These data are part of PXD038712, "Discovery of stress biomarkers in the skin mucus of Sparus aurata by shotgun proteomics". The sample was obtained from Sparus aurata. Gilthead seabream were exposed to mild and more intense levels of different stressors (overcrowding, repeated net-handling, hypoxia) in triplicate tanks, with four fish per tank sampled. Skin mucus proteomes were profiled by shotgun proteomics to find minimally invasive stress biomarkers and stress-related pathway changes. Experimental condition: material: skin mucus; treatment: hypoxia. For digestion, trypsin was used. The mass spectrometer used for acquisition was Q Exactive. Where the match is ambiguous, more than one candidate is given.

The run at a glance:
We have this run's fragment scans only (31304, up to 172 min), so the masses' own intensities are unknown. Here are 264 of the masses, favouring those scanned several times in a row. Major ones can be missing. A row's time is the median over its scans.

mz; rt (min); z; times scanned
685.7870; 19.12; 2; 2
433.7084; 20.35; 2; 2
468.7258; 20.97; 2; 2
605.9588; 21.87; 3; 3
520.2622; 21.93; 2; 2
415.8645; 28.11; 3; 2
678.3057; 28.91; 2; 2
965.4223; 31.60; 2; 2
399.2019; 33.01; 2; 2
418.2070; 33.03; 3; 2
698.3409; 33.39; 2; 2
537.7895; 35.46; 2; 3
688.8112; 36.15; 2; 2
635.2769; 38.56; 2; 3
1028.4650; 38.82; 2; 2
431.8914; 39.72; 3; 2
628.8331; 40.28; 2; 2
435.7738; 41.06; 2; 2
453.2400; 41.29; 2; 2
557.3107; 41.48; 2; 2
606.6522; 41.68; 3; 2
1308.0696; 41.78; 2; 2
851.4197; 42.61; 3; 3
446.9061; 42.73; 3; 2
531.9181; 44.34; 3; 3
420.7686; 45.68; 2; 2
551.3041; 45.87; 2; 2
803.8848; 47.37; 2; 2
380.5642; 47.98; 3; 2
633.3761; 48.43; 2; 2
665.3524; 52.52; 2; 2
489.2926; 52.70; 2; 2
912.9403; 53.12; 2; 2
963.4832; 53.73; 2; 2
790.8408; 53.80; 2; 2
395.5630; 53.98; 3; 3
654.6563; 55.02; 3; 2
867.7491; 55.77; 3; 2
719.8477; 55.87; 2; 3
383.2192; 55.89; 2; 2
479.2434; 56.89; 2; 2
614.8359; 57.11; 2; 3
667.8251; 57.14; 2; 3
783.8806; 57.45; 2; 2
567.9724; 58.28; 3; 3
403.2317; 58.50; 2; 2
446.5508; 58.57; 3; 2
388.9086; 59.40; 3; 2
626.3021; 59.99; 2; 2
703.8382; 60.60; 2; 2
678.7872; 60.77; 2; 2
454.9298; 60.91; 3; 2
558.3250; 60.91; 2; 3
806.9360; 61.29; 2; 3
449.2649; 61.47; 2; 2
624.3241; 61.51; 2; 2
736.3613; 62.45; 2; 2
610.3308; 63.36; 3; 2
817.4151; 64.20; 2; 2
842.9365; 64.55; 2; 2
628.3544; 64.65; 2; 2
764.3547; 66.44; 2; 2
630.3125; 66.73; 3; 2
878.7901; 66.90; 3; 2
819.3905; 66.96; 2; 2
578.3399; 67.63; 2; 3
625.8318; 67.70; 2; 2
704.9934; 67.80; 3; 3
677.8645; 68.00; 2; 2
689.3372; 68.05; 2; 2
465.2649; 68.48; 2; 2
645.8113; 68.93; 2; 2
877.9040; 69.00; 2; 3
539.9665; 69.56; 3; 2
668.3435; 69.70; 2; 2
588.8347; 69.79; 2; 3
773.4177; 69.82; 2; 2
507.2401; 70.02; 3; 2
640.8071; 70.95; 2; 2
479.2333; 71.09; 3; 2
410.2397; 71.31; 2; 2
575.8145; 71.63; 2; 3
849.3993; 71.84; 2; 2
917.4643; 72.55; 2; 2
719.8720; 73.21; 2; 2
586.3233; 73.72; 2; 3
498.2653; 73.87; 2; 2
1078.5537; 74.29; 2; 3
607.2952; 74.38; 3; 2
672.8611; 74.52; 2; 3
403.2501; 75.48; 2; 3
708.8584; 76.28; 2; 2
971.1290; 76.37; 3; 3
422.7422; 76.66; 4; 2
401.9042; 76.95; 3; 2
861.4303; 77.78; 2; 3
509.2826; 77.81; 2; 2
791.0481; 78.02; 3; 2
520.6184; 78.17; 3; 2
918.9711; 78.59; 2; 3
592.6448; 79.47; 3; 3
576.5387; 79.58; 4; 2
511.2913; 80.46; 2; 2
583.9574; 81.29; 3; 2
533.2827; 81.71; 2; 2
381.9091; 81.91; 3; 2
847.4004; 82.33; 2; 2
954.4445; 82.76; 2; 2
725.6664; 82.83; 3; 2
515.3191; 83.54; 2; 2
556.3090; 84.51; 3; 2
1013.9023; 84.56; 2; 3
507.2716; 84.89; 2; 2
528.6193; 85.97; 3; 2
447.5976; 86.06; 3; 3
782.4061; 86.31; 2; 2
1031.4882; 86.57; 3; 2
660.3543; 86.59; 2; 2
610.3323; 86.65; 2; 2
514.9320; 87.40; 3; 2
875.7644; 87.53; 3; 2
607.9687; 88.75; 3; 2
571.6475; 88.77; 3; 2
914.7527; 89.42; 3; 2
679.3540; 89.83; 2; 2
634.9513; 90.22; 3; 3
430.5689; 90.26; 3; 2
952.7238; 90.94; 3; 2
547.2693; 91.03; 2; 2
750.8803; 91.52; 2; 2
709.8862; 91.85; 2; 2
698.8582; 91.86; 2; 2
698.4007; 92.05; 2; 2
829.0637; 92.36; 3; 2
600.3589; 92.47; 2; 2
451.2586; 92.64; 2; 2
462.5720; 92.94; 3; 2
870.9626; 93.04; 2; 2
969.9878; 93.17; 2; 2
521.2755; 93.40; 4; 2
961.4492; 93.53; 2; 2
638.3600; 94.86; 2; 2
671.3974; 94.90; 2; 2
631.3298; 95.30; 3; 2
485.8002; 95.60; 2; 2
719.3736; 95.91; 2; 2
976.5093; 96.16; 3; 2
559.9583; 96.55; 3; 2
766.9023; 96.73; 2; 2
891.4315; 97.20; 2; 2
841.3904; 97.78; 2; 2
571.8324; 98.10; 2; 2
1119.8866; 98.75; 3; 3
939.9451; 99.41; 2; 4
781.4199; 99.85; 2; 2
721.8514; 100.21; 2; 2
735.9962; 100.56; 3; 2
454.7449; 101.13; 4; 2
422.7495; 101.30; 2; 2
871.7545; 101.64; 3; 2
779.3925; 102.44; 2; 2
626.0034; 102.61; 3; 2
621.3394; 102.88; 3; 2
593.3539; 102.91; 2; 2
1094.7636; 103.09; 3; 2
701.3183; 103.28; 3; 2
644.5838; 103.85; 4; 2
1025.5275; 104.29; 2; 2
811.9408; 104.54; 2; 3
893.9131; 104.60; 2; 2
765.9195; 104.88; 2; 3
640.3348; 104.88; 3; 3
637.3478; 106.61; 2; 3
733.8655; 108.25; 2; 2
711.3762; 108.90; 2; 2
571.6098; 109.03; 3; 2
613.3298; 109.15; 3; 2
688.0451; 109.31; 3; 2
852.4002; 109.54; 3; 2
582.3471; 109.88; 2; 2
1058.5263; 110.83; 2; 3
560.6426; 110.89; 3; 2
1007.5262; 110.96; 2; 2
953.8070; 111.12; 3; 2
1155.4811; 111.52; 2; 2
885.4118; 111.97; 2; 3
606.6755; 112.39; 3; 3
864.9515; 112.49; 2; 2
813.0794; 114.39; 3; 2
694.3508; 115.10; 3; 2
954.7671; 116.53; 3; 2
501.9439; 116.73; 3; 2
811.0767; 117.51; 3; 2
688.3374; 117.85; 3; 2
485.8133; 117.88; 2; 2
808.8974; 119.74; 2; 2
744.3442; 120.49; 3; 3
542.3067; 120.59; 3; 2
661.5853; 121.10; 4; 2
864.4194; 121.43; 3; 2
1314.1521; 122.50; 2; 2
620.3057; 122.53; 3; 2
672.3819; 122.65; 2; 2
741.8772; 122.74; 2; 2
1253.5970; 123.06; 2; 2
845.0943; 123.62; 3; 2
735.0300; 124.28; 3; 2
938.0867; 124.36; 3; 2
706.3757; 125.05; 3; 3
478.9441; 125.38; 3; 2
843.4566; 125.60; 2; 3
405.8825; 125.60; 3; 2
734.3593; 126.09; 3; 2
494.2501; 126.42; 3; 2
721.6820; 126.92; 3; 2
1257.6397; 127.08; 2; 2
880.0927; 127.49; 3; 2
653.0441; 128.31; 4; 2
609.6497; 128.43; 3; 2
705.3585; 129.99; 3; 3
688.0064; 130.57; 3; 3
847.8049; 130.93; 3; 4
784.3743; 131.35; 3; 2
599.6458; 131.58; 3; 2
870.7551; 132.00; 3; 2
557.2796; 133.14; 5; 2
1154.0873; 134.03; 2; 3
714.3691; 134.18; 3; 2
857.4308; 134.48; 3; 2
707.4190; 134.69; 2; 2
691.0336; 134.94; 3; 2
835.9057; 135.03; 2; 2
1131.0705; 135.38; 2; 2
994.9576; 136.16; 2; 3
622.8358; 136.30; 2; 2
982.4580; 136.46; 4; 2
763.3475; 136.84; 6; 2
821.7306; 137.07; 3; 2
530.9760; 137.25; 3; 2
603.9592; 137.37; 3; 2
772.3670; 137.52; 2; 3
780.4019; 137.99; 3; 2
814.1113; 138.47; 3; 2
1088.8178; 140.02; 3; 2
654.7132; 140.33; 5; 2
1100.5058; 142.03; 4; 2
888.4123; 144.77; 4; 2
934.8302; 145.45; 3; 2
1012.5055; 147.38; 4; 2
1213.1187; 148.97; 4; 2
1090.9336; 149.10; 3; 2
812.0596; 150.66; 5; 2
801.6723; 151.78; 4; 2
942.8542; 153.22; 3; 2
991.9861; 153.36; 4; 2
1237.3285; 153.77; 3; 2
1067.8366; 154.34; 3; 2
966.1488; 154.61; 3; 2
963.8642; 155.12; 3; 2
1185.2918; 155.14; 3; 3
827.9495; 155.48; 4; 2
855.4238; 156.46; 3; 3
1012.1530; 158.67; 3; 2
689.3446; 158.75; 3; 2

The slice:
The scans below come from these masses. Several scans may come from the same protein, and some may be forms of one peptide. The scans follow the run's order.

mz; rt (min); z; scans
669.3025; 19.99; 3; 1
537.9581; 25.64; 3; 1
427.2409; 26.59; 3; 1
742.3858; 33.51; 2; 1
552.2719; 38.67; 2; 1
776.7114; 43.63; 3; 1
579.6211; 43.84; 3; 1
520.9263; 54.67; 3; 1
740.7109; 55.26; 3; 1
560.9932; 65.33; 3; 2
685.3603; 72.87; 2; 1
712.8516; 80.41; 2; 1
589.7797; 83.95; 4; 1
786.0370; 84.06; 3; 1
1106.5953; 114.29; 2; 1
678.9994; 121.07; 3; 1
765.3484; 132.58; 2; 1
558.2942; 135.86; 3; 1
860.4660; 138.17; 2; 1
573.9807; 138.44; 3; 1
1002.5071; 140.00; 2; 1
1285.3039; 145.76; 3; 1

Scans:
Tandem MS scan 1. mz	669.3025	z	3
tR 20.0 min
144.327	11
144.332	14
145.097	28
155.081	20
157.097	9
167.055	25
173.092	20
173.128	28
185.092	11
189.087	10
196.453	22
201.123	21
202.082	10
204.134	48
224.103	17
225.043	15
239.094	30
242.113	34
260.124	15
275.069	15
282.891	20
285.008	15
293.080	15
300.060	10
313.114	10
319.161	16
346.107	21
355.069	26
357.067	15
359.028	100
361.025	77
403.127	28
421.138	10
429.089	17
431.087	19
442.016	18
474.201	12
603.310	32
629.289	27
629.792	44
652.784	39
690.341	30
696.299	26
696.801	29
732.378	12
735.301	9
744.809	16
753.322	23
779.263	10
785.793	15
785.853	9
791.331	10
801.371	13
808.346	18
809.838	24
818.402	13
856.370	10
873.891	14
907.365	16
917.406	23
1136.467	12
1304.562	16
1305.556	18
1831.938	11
Matched peaks: -
Best hit: unassigned

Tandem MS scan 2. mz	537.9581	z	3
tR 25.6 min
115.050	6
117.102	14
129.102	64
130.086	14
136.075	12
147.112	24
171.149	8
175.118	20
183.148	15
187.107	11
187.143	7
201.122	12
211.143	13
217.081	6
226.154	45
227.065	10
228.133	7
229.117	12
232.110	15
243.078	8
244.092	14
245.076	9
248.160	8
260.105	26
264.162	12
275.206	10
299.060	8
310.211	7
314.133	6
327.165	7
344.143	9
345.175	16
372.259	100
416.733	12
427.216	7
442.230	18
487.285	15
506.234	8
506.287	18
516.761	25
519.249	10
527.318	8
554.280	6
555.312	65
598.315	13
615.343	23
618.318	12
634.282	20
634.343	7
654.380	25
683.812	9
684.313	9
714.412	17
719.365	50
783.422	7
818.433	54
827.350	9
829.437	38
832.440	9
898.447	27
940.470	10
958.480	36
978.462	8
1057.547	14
Matched peaks:
147.112 → y1 +K
275.206 → y2 +K
372.259 → y3 +P
487.285 → y4 +D
615.343 → y5 +Q
714.412 → y6 +V
829.437 → y7 +D
958.480 → y8 +E
1057.547 → y9 +V
634.343 → y11^2 +PI
345.175 → b3 +KSE
442.230 → b4 +P
555.312 → b5 +I
654.380 → b6 +V
783.422 → b7 +E
898.447 → b8 +D
129.102 → y1-18
130.086 → y1-17
598.315 → y5-17
940.470 → y8-18
327.165 → b3-18
554.280 → b10-18^2
527.318 → a5
183.148 → PI-28 internal
201.122 → VE-28 internal
211.143 → PI internal
217.081 → SE internal
226.154 → PK internal
227.065 → ED-18 internal
228.133 → VQ internal
229.117 → VE internal
244.092 → QD internal
245.076 → ED internal
310.211 → PIV internal
314.133 → SEP internal
344.143 → VED internal
427.216 → SEPI internal
Best hit: KSEPIVEDVQDPKK
Conf.: almost certain
Source protein: Regulator of chromosome condensation 1 (RCC1, A0A671W5U6)

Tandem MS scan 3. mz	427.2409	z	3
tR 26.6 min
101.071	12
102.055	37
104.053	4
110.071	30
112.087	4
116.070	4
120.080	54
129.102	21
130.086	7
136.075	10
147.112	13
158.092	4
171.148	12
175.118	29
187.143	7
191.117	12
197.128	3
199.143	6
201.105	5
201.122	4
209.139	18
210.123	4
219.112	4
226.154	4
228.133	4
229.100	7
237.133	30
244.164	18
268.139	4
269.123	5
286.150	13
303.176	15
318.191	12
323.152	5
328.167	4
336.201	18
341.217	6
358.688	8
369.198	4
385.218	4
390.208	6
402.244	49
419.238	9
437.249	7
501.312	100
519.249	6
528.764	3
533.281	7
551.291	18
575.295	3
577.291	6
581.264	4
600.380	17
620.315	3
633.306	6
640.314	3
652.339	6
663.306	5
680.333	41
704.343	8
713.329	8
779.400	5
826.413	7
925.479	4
Matched peaks:
175.118 → y1 +R
303.176 → y2 +Q
402.244 → y3 +V
501.312 → y4 +V
600.380 → y5 +V
237.133 → b2 +HV
336.201 → b3 +V
437.249 → b4 +T
551.291 → b5 +N
680.333 → b6 +E
779.400 → b7 +V
390.208 → b7^2
158.092 → y1-17
286.150 → y2-17
385.218 → y3-17
318.191 → b3-18
419.238 → b4-18
210.123 → b4-18^2
533.281 → b5-18
663.306 → b6-17
209.139 → a2
652.339 → a6
171.148 → VV-28 internal
199.143 → VV internal
201.122 → VT internal
228.133 → VQ internal
101.071 → immonium Q
102.055 → immonium E
110.071 → immonium H
112.087 → immonium R-17
Best hit: HVVTNEVVVQR
Conf.: almost certain
Source protein: Gelsolin (GSN, A0A671YZN2)

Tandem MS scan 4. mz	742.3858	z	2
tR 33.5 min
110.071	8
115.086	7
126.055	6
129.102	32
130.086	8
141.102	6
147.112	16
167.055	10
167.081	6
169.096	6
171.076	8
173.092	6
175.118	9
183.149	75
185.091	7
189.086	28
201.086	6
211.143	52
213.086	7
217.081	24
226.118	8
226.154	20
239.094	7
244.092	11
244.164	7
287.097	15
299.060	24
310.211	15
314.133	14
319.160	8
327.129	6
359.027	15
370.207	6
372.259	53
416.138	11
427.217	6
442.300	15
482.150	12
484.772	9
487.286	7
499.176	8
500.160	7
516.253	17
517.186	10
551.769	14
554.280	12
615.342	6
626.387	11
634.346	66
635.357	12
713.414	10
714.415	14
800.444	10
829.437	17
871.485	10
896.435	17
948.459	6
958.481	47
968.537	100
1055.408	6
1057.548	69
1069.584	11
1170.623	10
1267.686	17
Relative to scan 2, this peptide measures about 128.10 Da lighter. Shared peaks include that scan's y3, y4, y5, y6, y7, y8, y9 and y11^2. Moved by the same mass: scan 2's b3 to 217.081 (b2 here), b4 to 314.133 (b3 here), b5 to 427.217 (b4 here).
Matched peaks:
147.112 → y1 +K
372.259 → y3 +PK
487.286 → y4 +D
615.342 → y5 +Q
714.415 → y6 +V
829.437 → y7 +D
958.481 → y8 +E
1057.548 → y9 +V
1170.623 → y10 +I
1267.686 → y11 +P
634.346 → y11^2
217.081 → b2 +SE
314.133 → b3 +P
427.217 → b4 +I
129.102 → y1-18
130.086 → y1-17
189.086 → a2
310.211 → PIV internal
554.280 → PIVED internal
Best hit: SEPIVEDVQDPKK
Conf.: almost certain
Source protein: Regulator of chromosome condensation 1 (RCC1, A0A671W5U6)
Apparently also in the isolation window: DGNETPASSPSPVVK, charge 2, m/z 742.86; its peaks: b3 287.097, b4 416.138, y4 442.300, b5 517.186, y6 626.387, y7 713.414, y8 800.444, y9 871.485, y10 968.537, y11 1069.584

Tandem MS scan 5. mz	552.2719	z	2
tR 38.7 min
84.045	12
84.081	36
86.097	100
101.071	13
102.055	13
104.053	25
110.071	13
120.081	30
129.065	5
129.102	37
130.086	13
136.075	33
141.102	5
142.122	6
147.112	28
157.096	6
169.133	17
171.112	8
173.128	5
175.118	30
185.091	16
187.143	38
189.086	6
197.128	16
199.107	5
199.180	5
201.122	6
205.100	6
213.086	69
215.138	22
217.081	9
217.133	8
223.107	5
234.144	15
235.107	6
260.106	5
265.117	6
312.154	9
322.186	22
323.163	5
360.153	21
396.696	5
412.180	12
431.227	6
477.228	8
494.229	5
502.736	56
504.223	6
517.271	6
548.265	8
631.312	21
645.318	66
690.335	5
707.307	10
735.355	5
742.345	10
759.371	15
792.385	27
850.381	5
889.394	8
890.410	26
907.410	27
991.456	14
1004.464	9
Matched peaks:
147.112 → y1 +K
234.144 → y2 +S
477.228 → y4 +NE
548.265 → y5 +A
645.318 → y6 +P
323.163 → y6^2
792.385 → y7 +F
396.696 → y7^2
907.410 → y8 +D
1004.464 → y9 +P
502.736 → y9^2
197.128 → b2 +VP
312.154 → b3 +D
129.102 → y1-18
130.086 → y1-17
889.394 → y8-18
169.133 → a2
360.153 → PDF internal
412.180 → PANE internal
84.045 → immonium E-18
84.081 → immonium K-17
102.055 → immonium E
120.081 → immonium F
Best hit: VPDFPANESK
Conf.: almost certain
Source protein: Glutamine--tRNA ligase (QARS1, A0A671WX03)

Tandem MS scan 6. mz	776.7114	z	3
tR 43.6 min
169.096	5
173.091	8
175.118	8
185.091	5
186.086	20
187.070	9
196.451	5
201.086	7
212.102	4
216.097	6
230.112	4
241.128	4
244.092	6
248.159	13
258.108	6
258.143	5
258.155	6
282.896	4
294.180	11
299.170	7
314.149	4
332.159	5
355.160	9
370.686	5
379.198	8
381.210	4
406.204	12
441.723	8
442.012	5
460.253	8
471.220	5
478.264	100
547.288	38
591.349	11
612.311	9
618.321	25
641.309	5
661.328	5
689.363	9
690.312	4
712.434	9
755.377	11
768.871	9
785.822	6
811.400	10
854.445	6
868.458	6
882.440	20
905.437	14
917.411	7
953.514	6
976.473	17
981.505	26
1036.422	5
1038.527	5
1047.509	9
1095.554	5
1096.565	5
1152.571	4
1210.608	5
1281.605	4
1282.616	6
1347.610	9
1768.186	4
Matched peaks:
248.159 → y2 +TK
379.198 → y3 +M
547.288 → y5 +PA
618.321 → y6 +A
689.363 → y7 +A
905.437 → y9 +ES
976.473 → y10 +A
1047.509 → y11 +A
1347.610 → y15
258.155 → b2 +TR
612.311 → b5 +PEQ
370.686 → b6^2 +Q
811.400 → b7 +A
406.204 → b7^2
882.440 → b8 +A
441.723 → b8^2
981.505 → b9 +V
1038.527 → b10 +G
1095.554 → b11 +G
1152.571 → b12 +G
1281.605 → b13 +E
641.309 → b13^2
241.128 → b2-17
854.445 → a8
953.514 → a9
169.096 → AP internal
173.091 → EA-28 internal
187.070 → GE internal
201.086 → EA internal
212.102 → SAA-18 internal
230.112 → SAA internal
244.092 → GGE internal
258.108 → EQ internal
299.170 → AAVG internal
355.160 → PEQ internal
1096.565 → b11 13C
1282.616 → b13 13C
Best hit: TRPEQQAAVGGGEAAESAAPAMTK
Conf.: almost certain
Source protein: WD repeat domain 75 (WDR75, A0A671V459)

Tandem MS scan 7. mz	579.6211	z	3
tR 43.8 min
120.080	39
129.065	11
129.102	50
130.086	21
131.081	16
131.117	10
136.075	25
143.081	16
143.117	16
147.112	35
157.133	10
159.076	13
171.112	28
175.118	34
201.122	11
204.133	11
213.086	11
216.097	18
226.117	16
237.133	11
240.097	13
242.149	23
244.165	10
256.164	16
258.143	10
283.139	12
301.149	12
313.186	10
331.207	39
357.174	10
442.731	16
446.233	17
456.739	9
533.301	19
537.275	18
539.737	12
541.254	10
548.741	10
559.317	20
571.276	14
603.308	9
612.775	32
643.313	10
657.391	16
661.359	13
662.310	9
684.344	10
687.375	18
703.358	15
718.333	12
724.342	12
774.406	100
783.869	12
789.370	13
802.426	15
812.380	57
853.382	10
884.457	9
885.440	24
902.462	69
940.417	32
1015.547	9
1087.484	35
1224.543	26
Matched peaks:
147.112 → y1 +K
724.342 → y7
853.382 → y8 +E
940.417 → y9 +S
1087.484 → y10 +F
1224.543 → y11 +H
612.775 → y11^2
662.310 → y12^2 +V
783.869 → y15^2 +GSV
812.380 → y16^2 +G
171.112 → b2 +LG
884.457 → b9
442.731 → b9^2
129.102 → y1-18
130.086 → y1-17
258.143 → y2-17
143.117 → a2
301.149 → GGSV internal
120.080 → immonium F
Best hit: LGGSVVHFSESTSSSQK
Conf.: almost certain
Source protein: Multifunctional protein CAD (CAD, A0A671UB43)

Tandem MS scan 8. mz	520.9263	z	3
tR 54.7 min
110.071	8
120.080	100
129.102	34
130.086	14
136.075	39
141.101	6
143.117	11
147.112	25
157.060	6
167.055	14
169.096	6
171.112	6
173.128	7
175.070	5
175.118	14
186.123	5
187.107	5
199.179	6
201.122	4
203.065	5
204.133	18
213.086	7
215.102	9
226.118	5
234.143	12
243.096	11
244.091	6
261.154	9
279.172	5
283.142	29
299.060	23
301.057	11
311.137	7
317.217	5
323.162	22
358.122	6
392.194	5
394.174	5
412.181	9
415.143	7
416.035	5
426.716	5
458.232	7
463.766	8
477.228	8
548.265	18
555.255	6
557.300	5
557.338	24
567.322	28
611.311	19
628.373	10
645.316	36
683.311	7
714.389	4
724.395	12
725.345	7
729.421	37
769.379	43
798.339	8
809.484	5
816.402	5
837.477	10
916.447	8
Compared with scan 5, the neutral mass is about 457.23 Da heavier. Shared peaks include that scan's y1, y2, y4, y5, y6 and y6^2. Shifted by that mass: that scan's b3 to 769.379 (b7 here).
Matched peaks:
147.112 → y1 +K
234.143 → y2 +S
477.228 → y4 +NE
548.265 → y5 +A
645.316 → y6 +P
323.162 → y6^2
203.065 → b2 +SD
458.232 → b4 +VR
557.300 → b5 +V
769.379 → b7 +PD
916.447 → b8 +F
129.102 → y1-18
130.086 → y1-17
175.070 → a2
120.080 → immonium F
Best hit: SDVRVPDFPANESK
Conf.: almost certain
Source protein: Glutamine--tRNA ligase (QARS1, A0A671WX03)
Apparently also in the isolation window: FYTAPTAIR, charge 2, m/z 520.28; its peaks: y1 175.118, b2 311.137, b3 412.181, y5 557.338, y6 628.373, y7 729.421

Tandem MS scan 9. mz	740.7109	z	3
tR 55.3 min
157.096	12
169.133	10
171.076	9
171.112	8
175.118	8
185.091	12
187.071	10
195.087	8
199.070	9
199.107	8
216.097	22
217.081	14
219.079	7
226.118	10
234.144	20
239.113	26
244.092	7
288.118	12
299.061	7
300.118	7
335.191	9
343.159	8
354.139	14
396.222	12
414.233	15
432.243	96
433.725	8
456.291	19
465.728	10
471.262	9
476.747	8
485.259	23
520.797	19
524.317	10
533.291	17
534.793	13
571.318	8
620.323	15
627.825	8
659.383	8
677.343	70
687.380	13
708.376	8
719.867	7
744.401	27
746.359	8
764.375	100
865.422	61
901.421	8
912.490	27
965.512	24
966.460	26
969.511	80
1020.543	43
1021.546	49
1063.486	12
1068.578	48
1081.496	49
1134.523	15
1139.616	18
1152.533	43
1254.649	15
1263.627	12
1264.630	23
Matched peaks:
234.144 → y2 +SK
335.191 → y3 +T
432.243 → y4 +P
533.291 → y5 +T
620.323 → y6 +S
677.343 → y7 +G
764.375 → y8 +S
865.422 → y9 +T
1081.496 → y11 +DT
1152.533 → y12 +A
524.317 → b5
687.380 → b6 +Y
744.401 → b7 +G
912.490 → b9 +PA
969.511 → b10 +G
485.259 → b10^2
1068.578 → b11 +V
534.793 → b11^2
1139.616 → b12 +A
1254.649 → b13 +D
627.825 → b13^2
414.233 → y4-18
746.359 → y8-18
1063.486 → y11-18
1134.523 → y12-18
476.747 → b10-17^2
719.867 → b15-18^2
659.383 → a6
157.096 → GV internal
171.112 → LG internal
187.071 → AD internal
199.070 → DT-18 internal
199.107 → TP internal
217.081 → DT internal
226.118 → GPA internal
288.118 → ADT internal
343.159 → GVAD internal
396.222 → PLGQ internal
Best hit: KPLGQYGPAGVADTTSGSTPTSK
Conf.: almost certain
Source protein: Elongation factor 1-beta (EEF1B2, A0A671YXD7)

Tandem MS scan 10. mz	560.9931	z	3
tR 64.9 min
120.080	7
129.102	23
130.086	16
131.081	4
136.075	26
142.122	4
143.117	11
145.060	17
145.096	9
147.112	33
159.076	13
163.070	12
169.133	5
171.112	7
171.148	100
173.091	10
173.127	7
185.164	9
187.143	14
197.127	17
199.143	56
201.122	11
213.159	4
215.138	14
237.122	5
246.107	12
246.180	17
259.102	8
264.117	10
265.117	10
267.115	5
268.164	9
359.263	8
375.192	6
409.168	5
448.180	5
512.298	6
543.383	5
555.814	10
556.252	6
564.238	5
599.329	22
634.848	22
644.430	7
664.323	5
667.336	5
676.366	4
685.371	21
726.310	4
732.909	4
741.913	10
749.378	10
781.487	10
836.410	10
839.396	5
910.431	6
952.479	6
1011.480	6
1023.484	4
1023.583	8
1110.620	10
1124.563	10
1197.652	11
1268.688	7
Matched peaks:
147.112 → y1 +K
246.180 → y2 +V
359.263 → y3 +L
543.383 → y5 +AL
644.430 → y6 +T
781.487 → y7 +H
1023.583 → y10 +GGQ
512.298 → y10^2
1110.620 → y11 +S
555.814 → y11^2
1197.652 → y12 +S
599.329 → y12^2
1268.688 → y13 +A
634.848 → y13^2
685.371 → y14^2 +T
741.913 → y15^2 +L
199.143 → b2 +VV
129.102 → y1-18
130.086 → y1-17
676.366 → y14-18^2
732.909 → y15-18^2
171.148 → a2
131.081 → AS-28 internal
145.060 → SG internal
145.096 → TA-28 internal
159.076 → AS internal
173.091 → TA internal
185.164 → VL-28 internal
187.143 → LT-28 internal
197.127 → LT-18 internal
213.159 → VL internal
215.138 → LT internal
246.107 → ASS internal
Best hit: VVLTASSGGQHTALLVK
Conf.: almost certain
Source protein: Regulator of chromosome condensation 1 (RCC1, A0A671W5U6)

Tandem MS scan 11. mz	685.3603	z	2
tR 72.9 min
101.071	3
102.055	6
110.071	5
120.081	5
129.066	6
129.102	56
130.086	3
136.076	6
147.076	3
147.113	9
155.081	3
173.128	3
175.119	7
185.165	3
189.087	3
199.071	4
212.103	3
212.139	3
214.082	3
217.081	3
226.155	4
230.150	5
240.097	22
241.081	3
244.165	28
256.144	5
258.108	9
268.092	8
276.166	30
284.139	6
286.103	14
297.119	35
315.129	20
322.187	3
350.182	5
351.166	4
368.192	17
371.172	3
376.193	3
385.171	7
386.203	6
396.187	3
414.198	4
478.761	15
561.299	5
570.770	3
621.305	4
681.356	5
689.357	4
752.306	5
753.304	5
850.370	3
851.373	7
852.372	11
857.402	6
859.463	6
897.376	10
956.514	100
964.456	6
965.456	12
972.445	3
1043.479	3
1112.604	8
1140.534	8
Matched peaks:
175.119 → y1 +R
276.166 → y2 +T
561.299 → y5 +GID
689.357 → y6 +Q
859.463 → y8 +GL
956.514 → y9 +P
478.761 → y9^2
1112.604 → y11 +GV
258.108 → b2 +EQ
315.129 → b3 +G
414.198 → b4 +V
681.356 → b7 +PGL
240.097 → b2-18
241.081 → b2-17
297.119 → b3-18
396.187 → b4-18
102.055 → a1
386.203 → a4
155.081 → PG internal
189.087 → DT-28 internal
199.071 → DT-18 internal
217.081 → DT internal
101.071 → immonium Q
Best hit: EQGVPGLQGIDTR
Conf.: almost certain
Source protein: Multifunctional protein CAD (CAD, A0A671UB43)

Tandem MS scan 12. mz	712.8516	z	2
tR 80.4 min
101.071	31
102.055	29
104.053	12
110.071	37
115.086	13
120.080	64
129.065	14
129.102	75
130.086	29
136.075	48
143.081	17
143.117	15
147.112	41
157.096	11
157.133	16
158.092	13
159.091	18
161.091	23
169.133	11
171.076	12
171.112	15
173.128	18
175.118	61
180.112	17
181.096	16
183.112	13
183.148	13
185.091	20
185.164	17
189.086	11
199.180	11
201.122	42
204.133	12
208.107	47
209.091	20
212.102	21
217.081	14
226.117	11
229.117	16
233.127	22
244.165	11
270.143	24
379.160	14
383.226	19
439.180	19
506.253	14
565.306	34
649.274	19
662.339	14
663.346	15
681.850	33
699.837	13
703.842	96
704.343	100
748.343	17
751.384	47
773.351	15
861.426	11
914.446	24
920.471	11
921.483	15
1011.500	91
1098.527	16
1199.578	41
Matched peaks:
175.118 → y1 +R
565.306 → y4 +YQV
751.384 → y5 +W
914.446 → y6 +Y
1011.500 → y7 +P
506.253 → y7^2
1098.527 → y8 +S
1199.578 → y9 +T
226.117 → b2 +QP
158.092 → y1-17
208.107 → b2-18
209.091 → b2-17
101.071 → a1
703.842 → parent-18^2
157.096 → SP-28 internal
161.091 → TS-28 internal
171.076 → TS-18 internal
185.091 → SP internal
189.086 → TS internal
136.075 → immonium Y
159.091 → immonium W
704.343 → parent-18^2 13C
Best hit: QPTSPYWYQVR
Conf.: almost certain
Source protein: Phospholipase B-like (RBM19, A0A671YDS0)

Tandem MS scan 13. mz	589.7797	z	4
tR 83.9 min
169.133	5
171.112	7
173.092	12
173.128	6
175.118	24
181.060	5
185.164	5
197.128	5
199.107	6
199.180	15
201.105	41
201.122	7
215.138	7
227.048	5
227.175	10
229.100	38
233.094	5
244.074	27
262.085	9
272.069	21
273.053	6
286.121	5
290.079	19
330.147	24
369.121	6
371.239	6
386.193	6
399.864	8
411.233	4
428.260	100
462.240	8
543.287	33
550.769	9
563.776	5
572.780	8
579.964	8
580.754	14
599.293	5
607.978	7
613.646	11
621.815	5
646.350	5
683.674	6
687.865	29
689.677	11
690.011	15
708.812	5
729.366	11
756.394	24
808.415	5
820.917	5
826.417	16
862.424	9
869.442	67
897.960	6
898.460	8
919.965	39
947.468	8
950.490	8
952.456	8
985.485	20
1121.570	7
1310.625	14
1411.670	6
Matched peaks:
175.118 → y1 +R
371.239 → y3 +PV
428.260 → y4 +G
543.287 → y5 +D
729.366 → y6 +W
826.417 → y7 +P
462.240 → y8^2 +P
1121.570 → y10 +PT
687.865 → y12^2 +PR
756.394 → y13^2 +H
820.917 → y14^2 +E
869.442 → y15^2 +P
579.964 → y15^3
919.965 → y16^2 +T
613.646 → y16^3
985.485 → y17^2 +M
689.677 → y18^3 +P
290.079 → b2 +EC(cam)
411.233 → y4-17
808.415 → y7-18
272.069 → b2-18
369.121 → b3-18
262.085 → a2
169.133 → PV-28 internal
171.112 → TP-28 internal
197.128 → PV internal
199.107 → TP internal
201.105 → PM-28 internal
229.100 → PM internal
233.094 → MT internal
330.147 → PMT internal
690.011 → y18^3 13C
Best hit: EC(cam)PMTPEHPRPTPPWDGPVR
Conf.: almost certain
Source protein: Multifunctional protein CAD (CAD, A0A671UB43)

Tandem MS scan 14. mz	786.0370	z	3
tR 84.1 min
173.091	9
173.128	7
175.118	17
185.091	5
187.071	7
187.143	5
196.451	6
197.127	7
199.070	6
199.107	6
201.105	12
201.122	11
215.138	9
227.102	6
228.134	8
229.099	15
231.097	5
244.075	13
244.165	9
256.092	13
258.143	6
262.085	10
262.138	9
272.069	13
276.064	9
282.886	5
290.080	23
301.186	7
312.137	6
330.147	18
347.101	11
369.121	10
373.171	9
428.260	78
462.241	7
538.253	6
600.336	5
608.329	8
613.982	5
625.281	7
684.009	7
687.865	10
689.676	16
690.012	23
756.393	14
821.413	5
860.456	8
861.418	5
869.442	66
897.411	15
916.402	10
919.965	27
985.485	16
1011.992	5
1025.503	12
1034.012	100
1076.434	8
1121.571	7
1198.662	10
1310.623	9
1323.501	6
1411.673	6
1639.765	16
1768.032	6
Same neutral mass as scan 13, at another charge and at about the same time. Recurring here: scan 13's y8^2, y10, y12^2, y13^2, y15^2, y16^2, y17^2 and y18^3.
Matched peaks:
175.118 → y1 +R
428.260 → y4 +GPV
462.241 → y8^2
1121.571 → y10 +PT
687.865 → y12^2 +PR
756.393 → y13^2 +H
869.442 → y15^2 +PE
919.965 → y16^2 +T
985.485 → y17^2 +M
1034.012 → y18^2 +P
689.676 → y18^3
290.080 → b2 +EC(cam)
1025.503 → y18-17^2
272.069 → b2-18
369.121 → b3-18
262.085 → a2
197.127 → PV internal
199.107 → TP internal
201.105 → PM-28 internal
227.102 → PE internal
229.099 → PM internal
312.137 → PMT-18 internal
330.147 → PMT internal
690.012 → y18^3 13C
Best hit: EC(cam)PMTPEHPRPTPPWDGPVR
Conf.: almost certain
Source protein: Multifunctional protein CAD (CAD, A0A671UB43)
Apparently also in the isolation window: DC(cam)AVDGEC(cam)ESC(cam)C(cam)GSFSFEDK, charge 3, m/z 786.95; its peaks: y2 262.138, b2 276.064, b3 347.101, y4 538.253, y5 625.281, y8 916.402, y9 1076.434, y11 1323.501

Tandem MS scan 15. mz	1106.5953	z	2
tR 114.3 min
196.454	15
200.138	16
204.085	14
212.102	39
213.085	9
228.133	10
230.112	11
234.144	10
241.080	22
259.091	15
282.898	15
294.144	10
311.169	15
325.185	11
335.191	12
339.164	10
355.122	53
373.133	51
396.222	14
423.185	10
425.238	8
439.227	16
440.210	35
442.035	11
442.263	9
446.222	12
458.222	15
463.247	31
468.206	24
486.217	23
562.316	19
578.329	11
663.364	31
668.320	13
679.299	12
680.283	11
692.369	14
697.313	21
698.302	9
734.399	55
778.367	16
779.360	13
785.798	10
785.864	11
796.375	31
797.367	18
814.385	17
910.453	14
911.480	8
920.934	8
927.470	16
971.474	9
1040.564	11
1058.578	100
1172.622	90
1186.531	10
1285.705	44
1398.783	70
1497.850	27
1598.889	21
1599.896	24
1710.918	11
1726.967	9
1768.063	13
Matched peaks:
234.144 → y2 +SK
335.191 → y3 +T
463.247 → y4 +Q
562.316 → y5 +V
663.364 → y6 +T
734.399 → y7 +A
1058.578 → y10 +PNI
1172.622 → y11 +N
1285.705 → y12 +I
1398.783 → y13 +L
1497.850 → y14 +V
1598.889 → y15 +T
1726.967 → y16 +Q
259.091 → b2 +EE
373.133 → b3 +N
486.217 → b4 +I
814.385 → b7 +QTV
927.470 → b8 +L
1040.564 → b9 +I
446.222 → y4-17
241.080 → b2-18
355.122 → b3-18
468.206 → b4-18
697.313 → b6-18
698.302 → b6-17
796.375 → b7-18
797.367 → b7-17
910.453 → b8-17
458.222 → a4
200.138 → NI-28 internal
212.102 → NP internal
228.133 → NI internal
230.112 → QT internal
325.185 → INP internal
396.222 → PNIA internal
439.227 → INPN internal
442.263 → IQTV internal
1599.896 → y15 13C
Best hit: EENIQTVLINPNIATVQTSK
Conf.: almost certain
Source protein: Multifunctional protein CAD (CAD, A0A671UB43)

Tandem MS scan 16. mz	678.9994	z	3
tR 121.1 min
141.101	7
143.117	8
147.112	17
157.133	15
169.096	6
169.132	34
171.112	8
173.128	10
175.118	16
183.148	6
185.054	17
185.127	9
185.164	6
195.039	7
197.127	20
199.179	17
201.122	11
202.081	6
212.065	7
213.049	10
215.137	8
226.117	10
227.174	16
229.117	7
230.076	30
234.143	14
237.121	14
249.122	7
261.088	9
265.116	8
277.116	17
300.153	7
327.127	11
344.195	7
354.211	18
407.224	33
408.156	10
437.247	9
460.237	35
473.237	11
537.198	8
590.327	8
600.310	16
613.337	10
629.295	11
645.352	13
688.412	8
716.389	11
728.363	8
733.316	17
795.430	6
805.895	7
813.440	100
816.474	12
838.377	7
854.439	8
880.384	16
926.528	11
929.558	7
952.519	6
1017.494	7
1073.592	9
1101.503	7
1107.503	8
Matched peaks:
147.112 → y1 +K
234.143 → y2 +S
460.237 → y4 +PE
645.352 → y6 +GK
716.389 → y7 +A
813.440 → y8 +P
407.224 → y8^2
926.528 → y9 +L
1073.592 → y10 +F
230.076 → b2 +DN
327.127 → b3 +P
795.430 → y8-18
212.065 → b2-18
213.049 → b2-17
202.081 → a2
226.117 → PAG internal
344.195 → PVF internal
354.211 → PAGK internal
408.156 → FEM internal
473.237 → PVFE internal
537.198 → FEME internal
733.316 → PVFEME internal
Best hit: DNPVFEMEFLPAGKPESK
Conf.: almost certain
Source protein: Trafficking protein particle complex subunit 2 (trappc2, A0A671WDZ9)

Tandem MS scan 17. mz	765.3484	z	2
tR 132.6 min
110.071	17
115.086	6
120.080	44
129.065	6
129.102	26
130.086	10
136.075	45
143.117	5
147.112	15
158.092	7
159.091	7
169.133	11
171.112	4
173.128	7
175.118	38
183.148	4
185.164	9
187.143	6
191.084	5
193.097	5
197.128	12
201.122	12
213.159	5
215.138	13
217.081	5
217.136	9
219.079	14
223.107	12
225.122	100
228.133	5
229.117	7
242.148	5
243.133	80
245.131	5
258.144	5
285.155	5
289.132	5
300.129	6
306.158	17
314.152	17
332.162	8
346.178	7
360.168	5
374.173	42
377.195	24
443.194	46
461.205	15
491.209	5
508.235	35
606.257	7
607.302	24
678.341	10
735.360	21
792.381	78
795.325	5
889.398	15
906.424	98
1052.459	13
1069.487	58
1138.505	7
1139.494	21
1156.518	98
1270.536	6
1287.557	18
Matched peaks: -
Best hit: unidentified

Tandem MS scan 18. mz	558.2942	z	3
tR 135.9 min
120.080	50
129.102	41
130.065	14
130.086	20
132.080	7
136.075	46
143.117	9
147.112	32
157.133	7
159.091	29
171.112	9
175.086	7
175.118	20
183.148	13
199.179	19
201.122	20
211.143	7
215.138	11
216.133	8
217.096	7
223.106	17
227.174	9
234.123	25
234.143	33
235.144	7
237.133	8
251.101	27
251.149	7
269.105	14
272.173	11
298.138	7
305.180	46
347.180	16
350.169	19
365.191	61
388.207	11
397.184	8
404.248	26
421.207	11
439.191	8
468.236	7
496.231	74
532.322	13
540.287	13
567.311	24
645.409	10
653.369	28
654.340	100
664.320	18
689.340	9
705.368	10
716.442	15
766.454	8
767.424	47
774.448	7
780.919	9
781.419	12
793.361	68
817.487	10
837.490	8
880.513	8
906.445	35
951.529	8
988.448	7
Matched peaks:
147.112 → y1 +K
234.143 → y2 +S
305.180 → y3 +A
404.248 → y4 +V
567.311 → y5 +Y
654.340 → y6 +S
767.424 → y7 +I
880.513 → y8 +I
365.191 → b3 +NLH
496.231 → b4 +M
664.320 → b6 +PA
793.361 → b7 +E
397.184 → b7^2
906.445 → b8 +I
129.102 → y1-18
130.086 → y1-17
216.133 → y2-18
347.180 → b3-18
468.236 → a4
143.117 → VA-28 internal
171.112 → VA internal
199.179 → II-28 internal
201.122 → IS internal
223.106 → SY-28 internal
227.174 → II internal
251.101 → SY internal
251.149 → LH internal
269.105 → HM internal
298.138 → PAE internal
350.169 → SYV internal
421.207 → SYVA internal
136.075 → immonium Y
Best hit: NLHMPAEIISYVASK
Conf.: almost certain
Source protein: Multifunctional protein CAD (CAD, A0A671UB43)

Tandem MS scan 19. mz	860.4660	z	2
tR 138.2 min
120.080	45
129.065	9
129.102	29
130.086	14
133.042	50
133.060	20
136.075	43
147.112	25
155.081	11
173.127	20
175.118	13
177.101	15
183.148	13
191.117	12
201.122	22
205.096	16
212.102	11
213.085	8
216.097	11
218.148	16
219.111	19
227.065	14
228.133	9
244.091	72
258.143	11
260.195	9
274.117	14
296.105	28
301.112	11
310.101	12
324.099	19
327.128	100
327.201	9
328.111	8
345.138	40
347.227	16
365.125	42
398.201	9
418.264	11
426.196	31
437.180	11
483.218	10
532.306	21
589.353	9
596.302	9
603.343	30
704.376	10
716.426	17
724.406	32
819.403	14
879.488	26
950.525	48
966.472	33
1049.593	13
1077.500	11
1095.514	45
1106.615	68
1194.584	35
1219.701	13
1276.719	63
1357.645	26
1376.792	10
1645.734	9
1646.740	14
Matched peaks:
147.112 → y1 +K
218.148 → y2 +A
418.264 → y4 +SI
532.306 → y5 +N
603.343 → y6 +A
716.426 → y7 +I
879.488 → y8 +Y
950.525 → y9 +A
1049.593 → y10 +V
1106.615 → y11 +G
1219.701 → y12 +L
1276.719 → y13 +G
244.091 → b2 +DQ
345.138 → b3 +T
129.102 → y1-18
130.086 → y1-17
201.122 → y2-17
227.065 → b2-17
327.128 → b3-18
328.111 → b3-17
426.196 → b4-18
483.218 → b5-18
596.302 → b6-18
216.097 → a2
228.133 → GLG internal
258.143 → TVG internal
327.201 → VGLG internal
136.075 → immonium Y
Best hit: DQTVGLGVAYIANSIAK
Conf.: almost certain
Source protein: Gelsolin (GSN, A0A671YZN2)
Apparently also in the isolation window: GFC(cam)YVEFDDLESLK, charge 2, m/z 861.39; its peaks: b2 205.096, y2 260.195, y3 347.227, b3 365.125, y5 589.353, y6 704.376, y7 819.403, y8 966.472, y9 1095.514, y10 1194.584, y11 1357.645

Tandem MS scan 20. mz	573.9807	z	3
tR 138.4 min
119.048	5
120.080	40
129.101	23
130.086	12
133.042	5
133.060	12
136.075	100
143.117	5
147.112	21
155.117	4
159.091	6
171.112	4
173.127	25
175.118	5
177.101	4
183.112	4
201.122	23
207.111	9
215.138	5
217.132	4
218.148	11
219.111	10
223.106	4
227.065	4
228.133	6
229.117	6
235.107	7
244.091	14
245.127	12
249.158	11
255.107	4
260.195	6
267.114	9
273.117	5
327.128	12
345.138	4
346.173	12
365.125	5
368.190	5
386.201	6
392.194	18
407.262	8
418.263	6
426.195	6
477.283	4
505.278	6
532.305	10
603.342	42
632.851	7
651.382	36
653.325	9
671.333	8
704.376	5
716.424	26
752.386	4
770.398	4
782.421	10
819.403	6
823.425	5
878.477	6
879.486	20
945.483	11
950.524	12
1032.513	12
The same neutral mass as scan 19, at another charge and at about the same time. The peaks in common include that scan's y1, y2, y4, y5, y6, y7, y8 and y9.
Matched peaks:
147.112 → y1 +K
218.148 → y2 +A
418.263 → y4 +SI
532.305 → y5 +N
603.342 → y6 +A
716.424 → y7 +I
879.486 → y8 +Y
950.524 → y9 +A
244.091 → b2 +DQ
345.138 → b3 +T
671.333 → b7
770.398 → b8 +V
129.101 → y1-18
130.086 → y1-17
201.122 → y2-17
227.065 → b2-17
327.128 → b3-18
426.195 → b4-18
653.325 → b7-18
752.386 → b8-18
823.425 → b9-18
143.117 → GL-28 internal
171.112 → GL internal
207.111 → AY-28 internal
228.133 → GLG internal
235.107 → AY internal
255.107 → ANS-18 internal
273.117 → ANS internal
386.201 → QTVG internal
136.075 → immonium Y
Best hit: DQTVGLGVAYIANSIAK
Conf.: almost certain
Source protein: Gelsolin (GSN, A0A671YZN2)

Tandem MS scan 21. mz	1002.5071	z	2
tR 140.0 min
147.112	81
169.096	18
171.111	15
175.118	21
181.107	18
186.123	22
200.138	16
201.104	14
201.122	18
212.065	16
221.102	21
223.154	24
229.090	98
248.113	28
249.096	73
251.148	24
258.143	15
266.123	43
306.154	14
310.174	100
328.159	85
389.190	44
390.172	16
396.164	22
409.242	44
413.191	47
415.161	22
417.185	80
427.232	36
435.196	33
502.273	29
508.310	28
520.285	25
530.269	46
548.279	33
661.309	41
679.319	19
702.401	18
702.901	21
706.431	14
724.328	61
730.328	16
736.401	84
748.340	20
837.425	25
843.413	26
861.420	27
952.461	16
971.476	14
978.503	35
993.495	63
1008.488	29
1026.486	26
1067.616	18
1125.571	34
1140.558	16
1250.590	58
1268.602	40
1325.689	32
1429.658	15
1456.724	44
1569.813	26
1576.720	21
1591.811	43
Matched peaks:
147.112 → y1 +K
310.174 → y2 +Y
409.242 → y3 +V
508.310 → y4 +V
736.401 → y6 +PM
978.503 → y9 +GGQ
1125.571 → y10 +F
1325.689 → y12 +SL
1456.724 → y13 +M
1569.813 → y14 +L
435.196 → b4
548.279 → b5 +L
679.319 → b6 +M
1268.602 → b12
417.185 → b4-18
530.269 → b5-18
661.309 → b6-18
748.340 → b7-18
861.420 → b8-18
1008.488 → b9-18
1250.590 → b12-18
520.285 → a5
993.495 → parent-18^2
169.096 → PA internal
201.122 → SL internal
223.154 → HL-28 internal
251.148 → HL internal
306.154 → PAH internal
390.172 → FGGQ internal
427.232 → PMVV internal
Best hit: EPAHLMSLFGGQPMVVYK
Conf.: almost certain
Source protein: Gelsolin (GSN, A0A671YZN2)

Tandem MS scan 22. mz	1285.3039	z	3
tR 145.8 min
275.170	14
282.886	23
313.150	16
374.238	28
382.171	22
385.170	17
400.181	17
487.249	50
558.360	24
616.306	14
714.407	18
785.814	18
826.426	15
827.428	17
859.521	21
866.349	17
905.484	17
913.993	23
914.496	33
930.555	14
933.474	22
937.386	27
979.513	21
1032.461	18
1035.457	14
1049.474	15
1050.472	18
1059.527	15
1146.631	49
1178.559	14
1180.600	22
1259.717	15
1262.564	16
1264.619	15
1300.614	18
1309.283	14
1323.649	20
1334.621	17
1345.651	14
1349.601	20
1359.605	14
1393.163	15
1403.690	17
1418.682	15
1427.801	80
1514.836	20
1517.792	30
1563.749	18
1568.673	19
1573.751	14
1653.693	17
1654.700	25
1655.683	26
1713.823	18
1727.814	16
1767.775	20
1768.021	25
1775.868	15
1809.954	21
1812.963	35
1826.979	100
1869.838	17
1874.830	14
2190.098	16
Matched peaks:
275.170 → y2 +QK
374.238 → y3 +V
558.360 → y5 +AL
859.521 → y8 +STL
930.555 → y9 +A
1146.631 → y11 +TD
1259.717 → y12 +I
1427.801 → y14 +PA
714.407 → y14^2
1514.836 → y15 +S
1826.979 → y18 +PNT
913.993 → y18^2
979.513 → y19^2 +M
866.349 → b9
937.386 → b10 +A
1050.472 → b11 +L
1334.621 → b15
1809.954 → y18-17
905.484 → y18-17^2
1032.461 → b11-18
313.150 → PNT internal
400.181 → PNTS internal
914.496 → y18^2 13C
Best hit: EDFSSGTAAALAGGVTMVC(cam)AMPNTSPAITDASTLALVQK
Conf.: highly likely
Source protein: Multifunctional protein CAD (CAD, A0A671UB43)

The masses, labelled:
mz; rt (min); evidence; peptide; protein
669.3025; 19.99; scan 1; unknown; -
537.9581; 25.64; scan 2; KSEPIVEDVQDPKK; RCC1
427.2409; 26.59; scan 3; HVVTNEVVVQR; GSN
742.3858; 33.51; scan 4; SEPIVEDVQDPKK; RCC1
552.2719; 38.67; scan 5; VPDFPANESK; QARS1
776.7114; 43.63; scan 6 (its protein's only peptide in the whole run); TRPEQQAAVGGGEAAESAAPAMTK; WDR75 (rests on one peptide)
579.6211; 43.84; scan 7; LGGSVVHFSESTSSSQK; CAD
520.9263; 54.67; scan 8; SDVRVPDFPANESK; QARS1
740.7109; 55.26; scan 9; KPLGQYGPAGVADTTSGSTPTSK; EEF1B2
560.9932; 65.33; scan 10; VVLTASSGGQHTALLVK; RCC1
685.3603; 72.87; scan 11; EQGVPGLQGIDTR; CAD
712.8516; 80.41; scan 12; QPTSPYWYQVR; RBM19
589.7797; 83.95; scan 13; EC(cam)PMTPEHPRPTPPWDGPVR; CAD
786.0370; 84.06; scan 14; EC(cam)PMTPEHPRPTPPWDGPVR; CAD
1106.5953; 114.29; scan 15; EENIQTVLINPNIATVQTSK; CAD
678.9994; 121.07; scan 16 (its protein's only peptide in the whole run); DNPVFEMEFLPAGKPESK; trappc2 (rests on one peptide)
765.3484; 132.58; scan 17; unknown; -
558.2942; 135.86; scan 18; NLHMPAEIISYVASK; CAD
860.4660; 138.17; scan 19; DQTVGLGVAYIANSIAK; GSN
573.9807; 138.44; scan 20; DQTVGLGVAYIANSIAK; GSN
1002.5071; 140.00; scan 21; EPAHLMSLFGGQPMVVYK; GSN
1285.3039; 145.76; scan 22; EDFSSGTAAALAGGVTMVC(cam)AMPNTSPAITDASTLALVQK; CAD

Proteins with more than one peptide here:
- Scans 2, 4 and 10: 3 peptides of Regulator of chromosome condensation 1 (RCC1, A0A671W5U6). These scans cover residues 11-24 and 403-419 of its 424 residues.
- Scans 3, 19, 20 and 21: 3 peptides of Gelsolin (GSN, A0A671YZN2). These scans cover residues 167-177, 389-405 and 520-537 of its 770 residues.
- Scans 5 and 8: 2 peptides of Glutamine--tRNA ligase (QARS1, A0A671WX03). These scans cover residues 587-600 of its 774 residues.
- Scans 7, 11, 13, 14, 15, 18 and 22: 6 peptides of Multifunctional protein CAD (CAD, A0A671UB43). These scans cover residues 113-125, 424-443, 1487-1525, 1828-1847, 1987-2003 and 2108-2122 of its 2224 residues.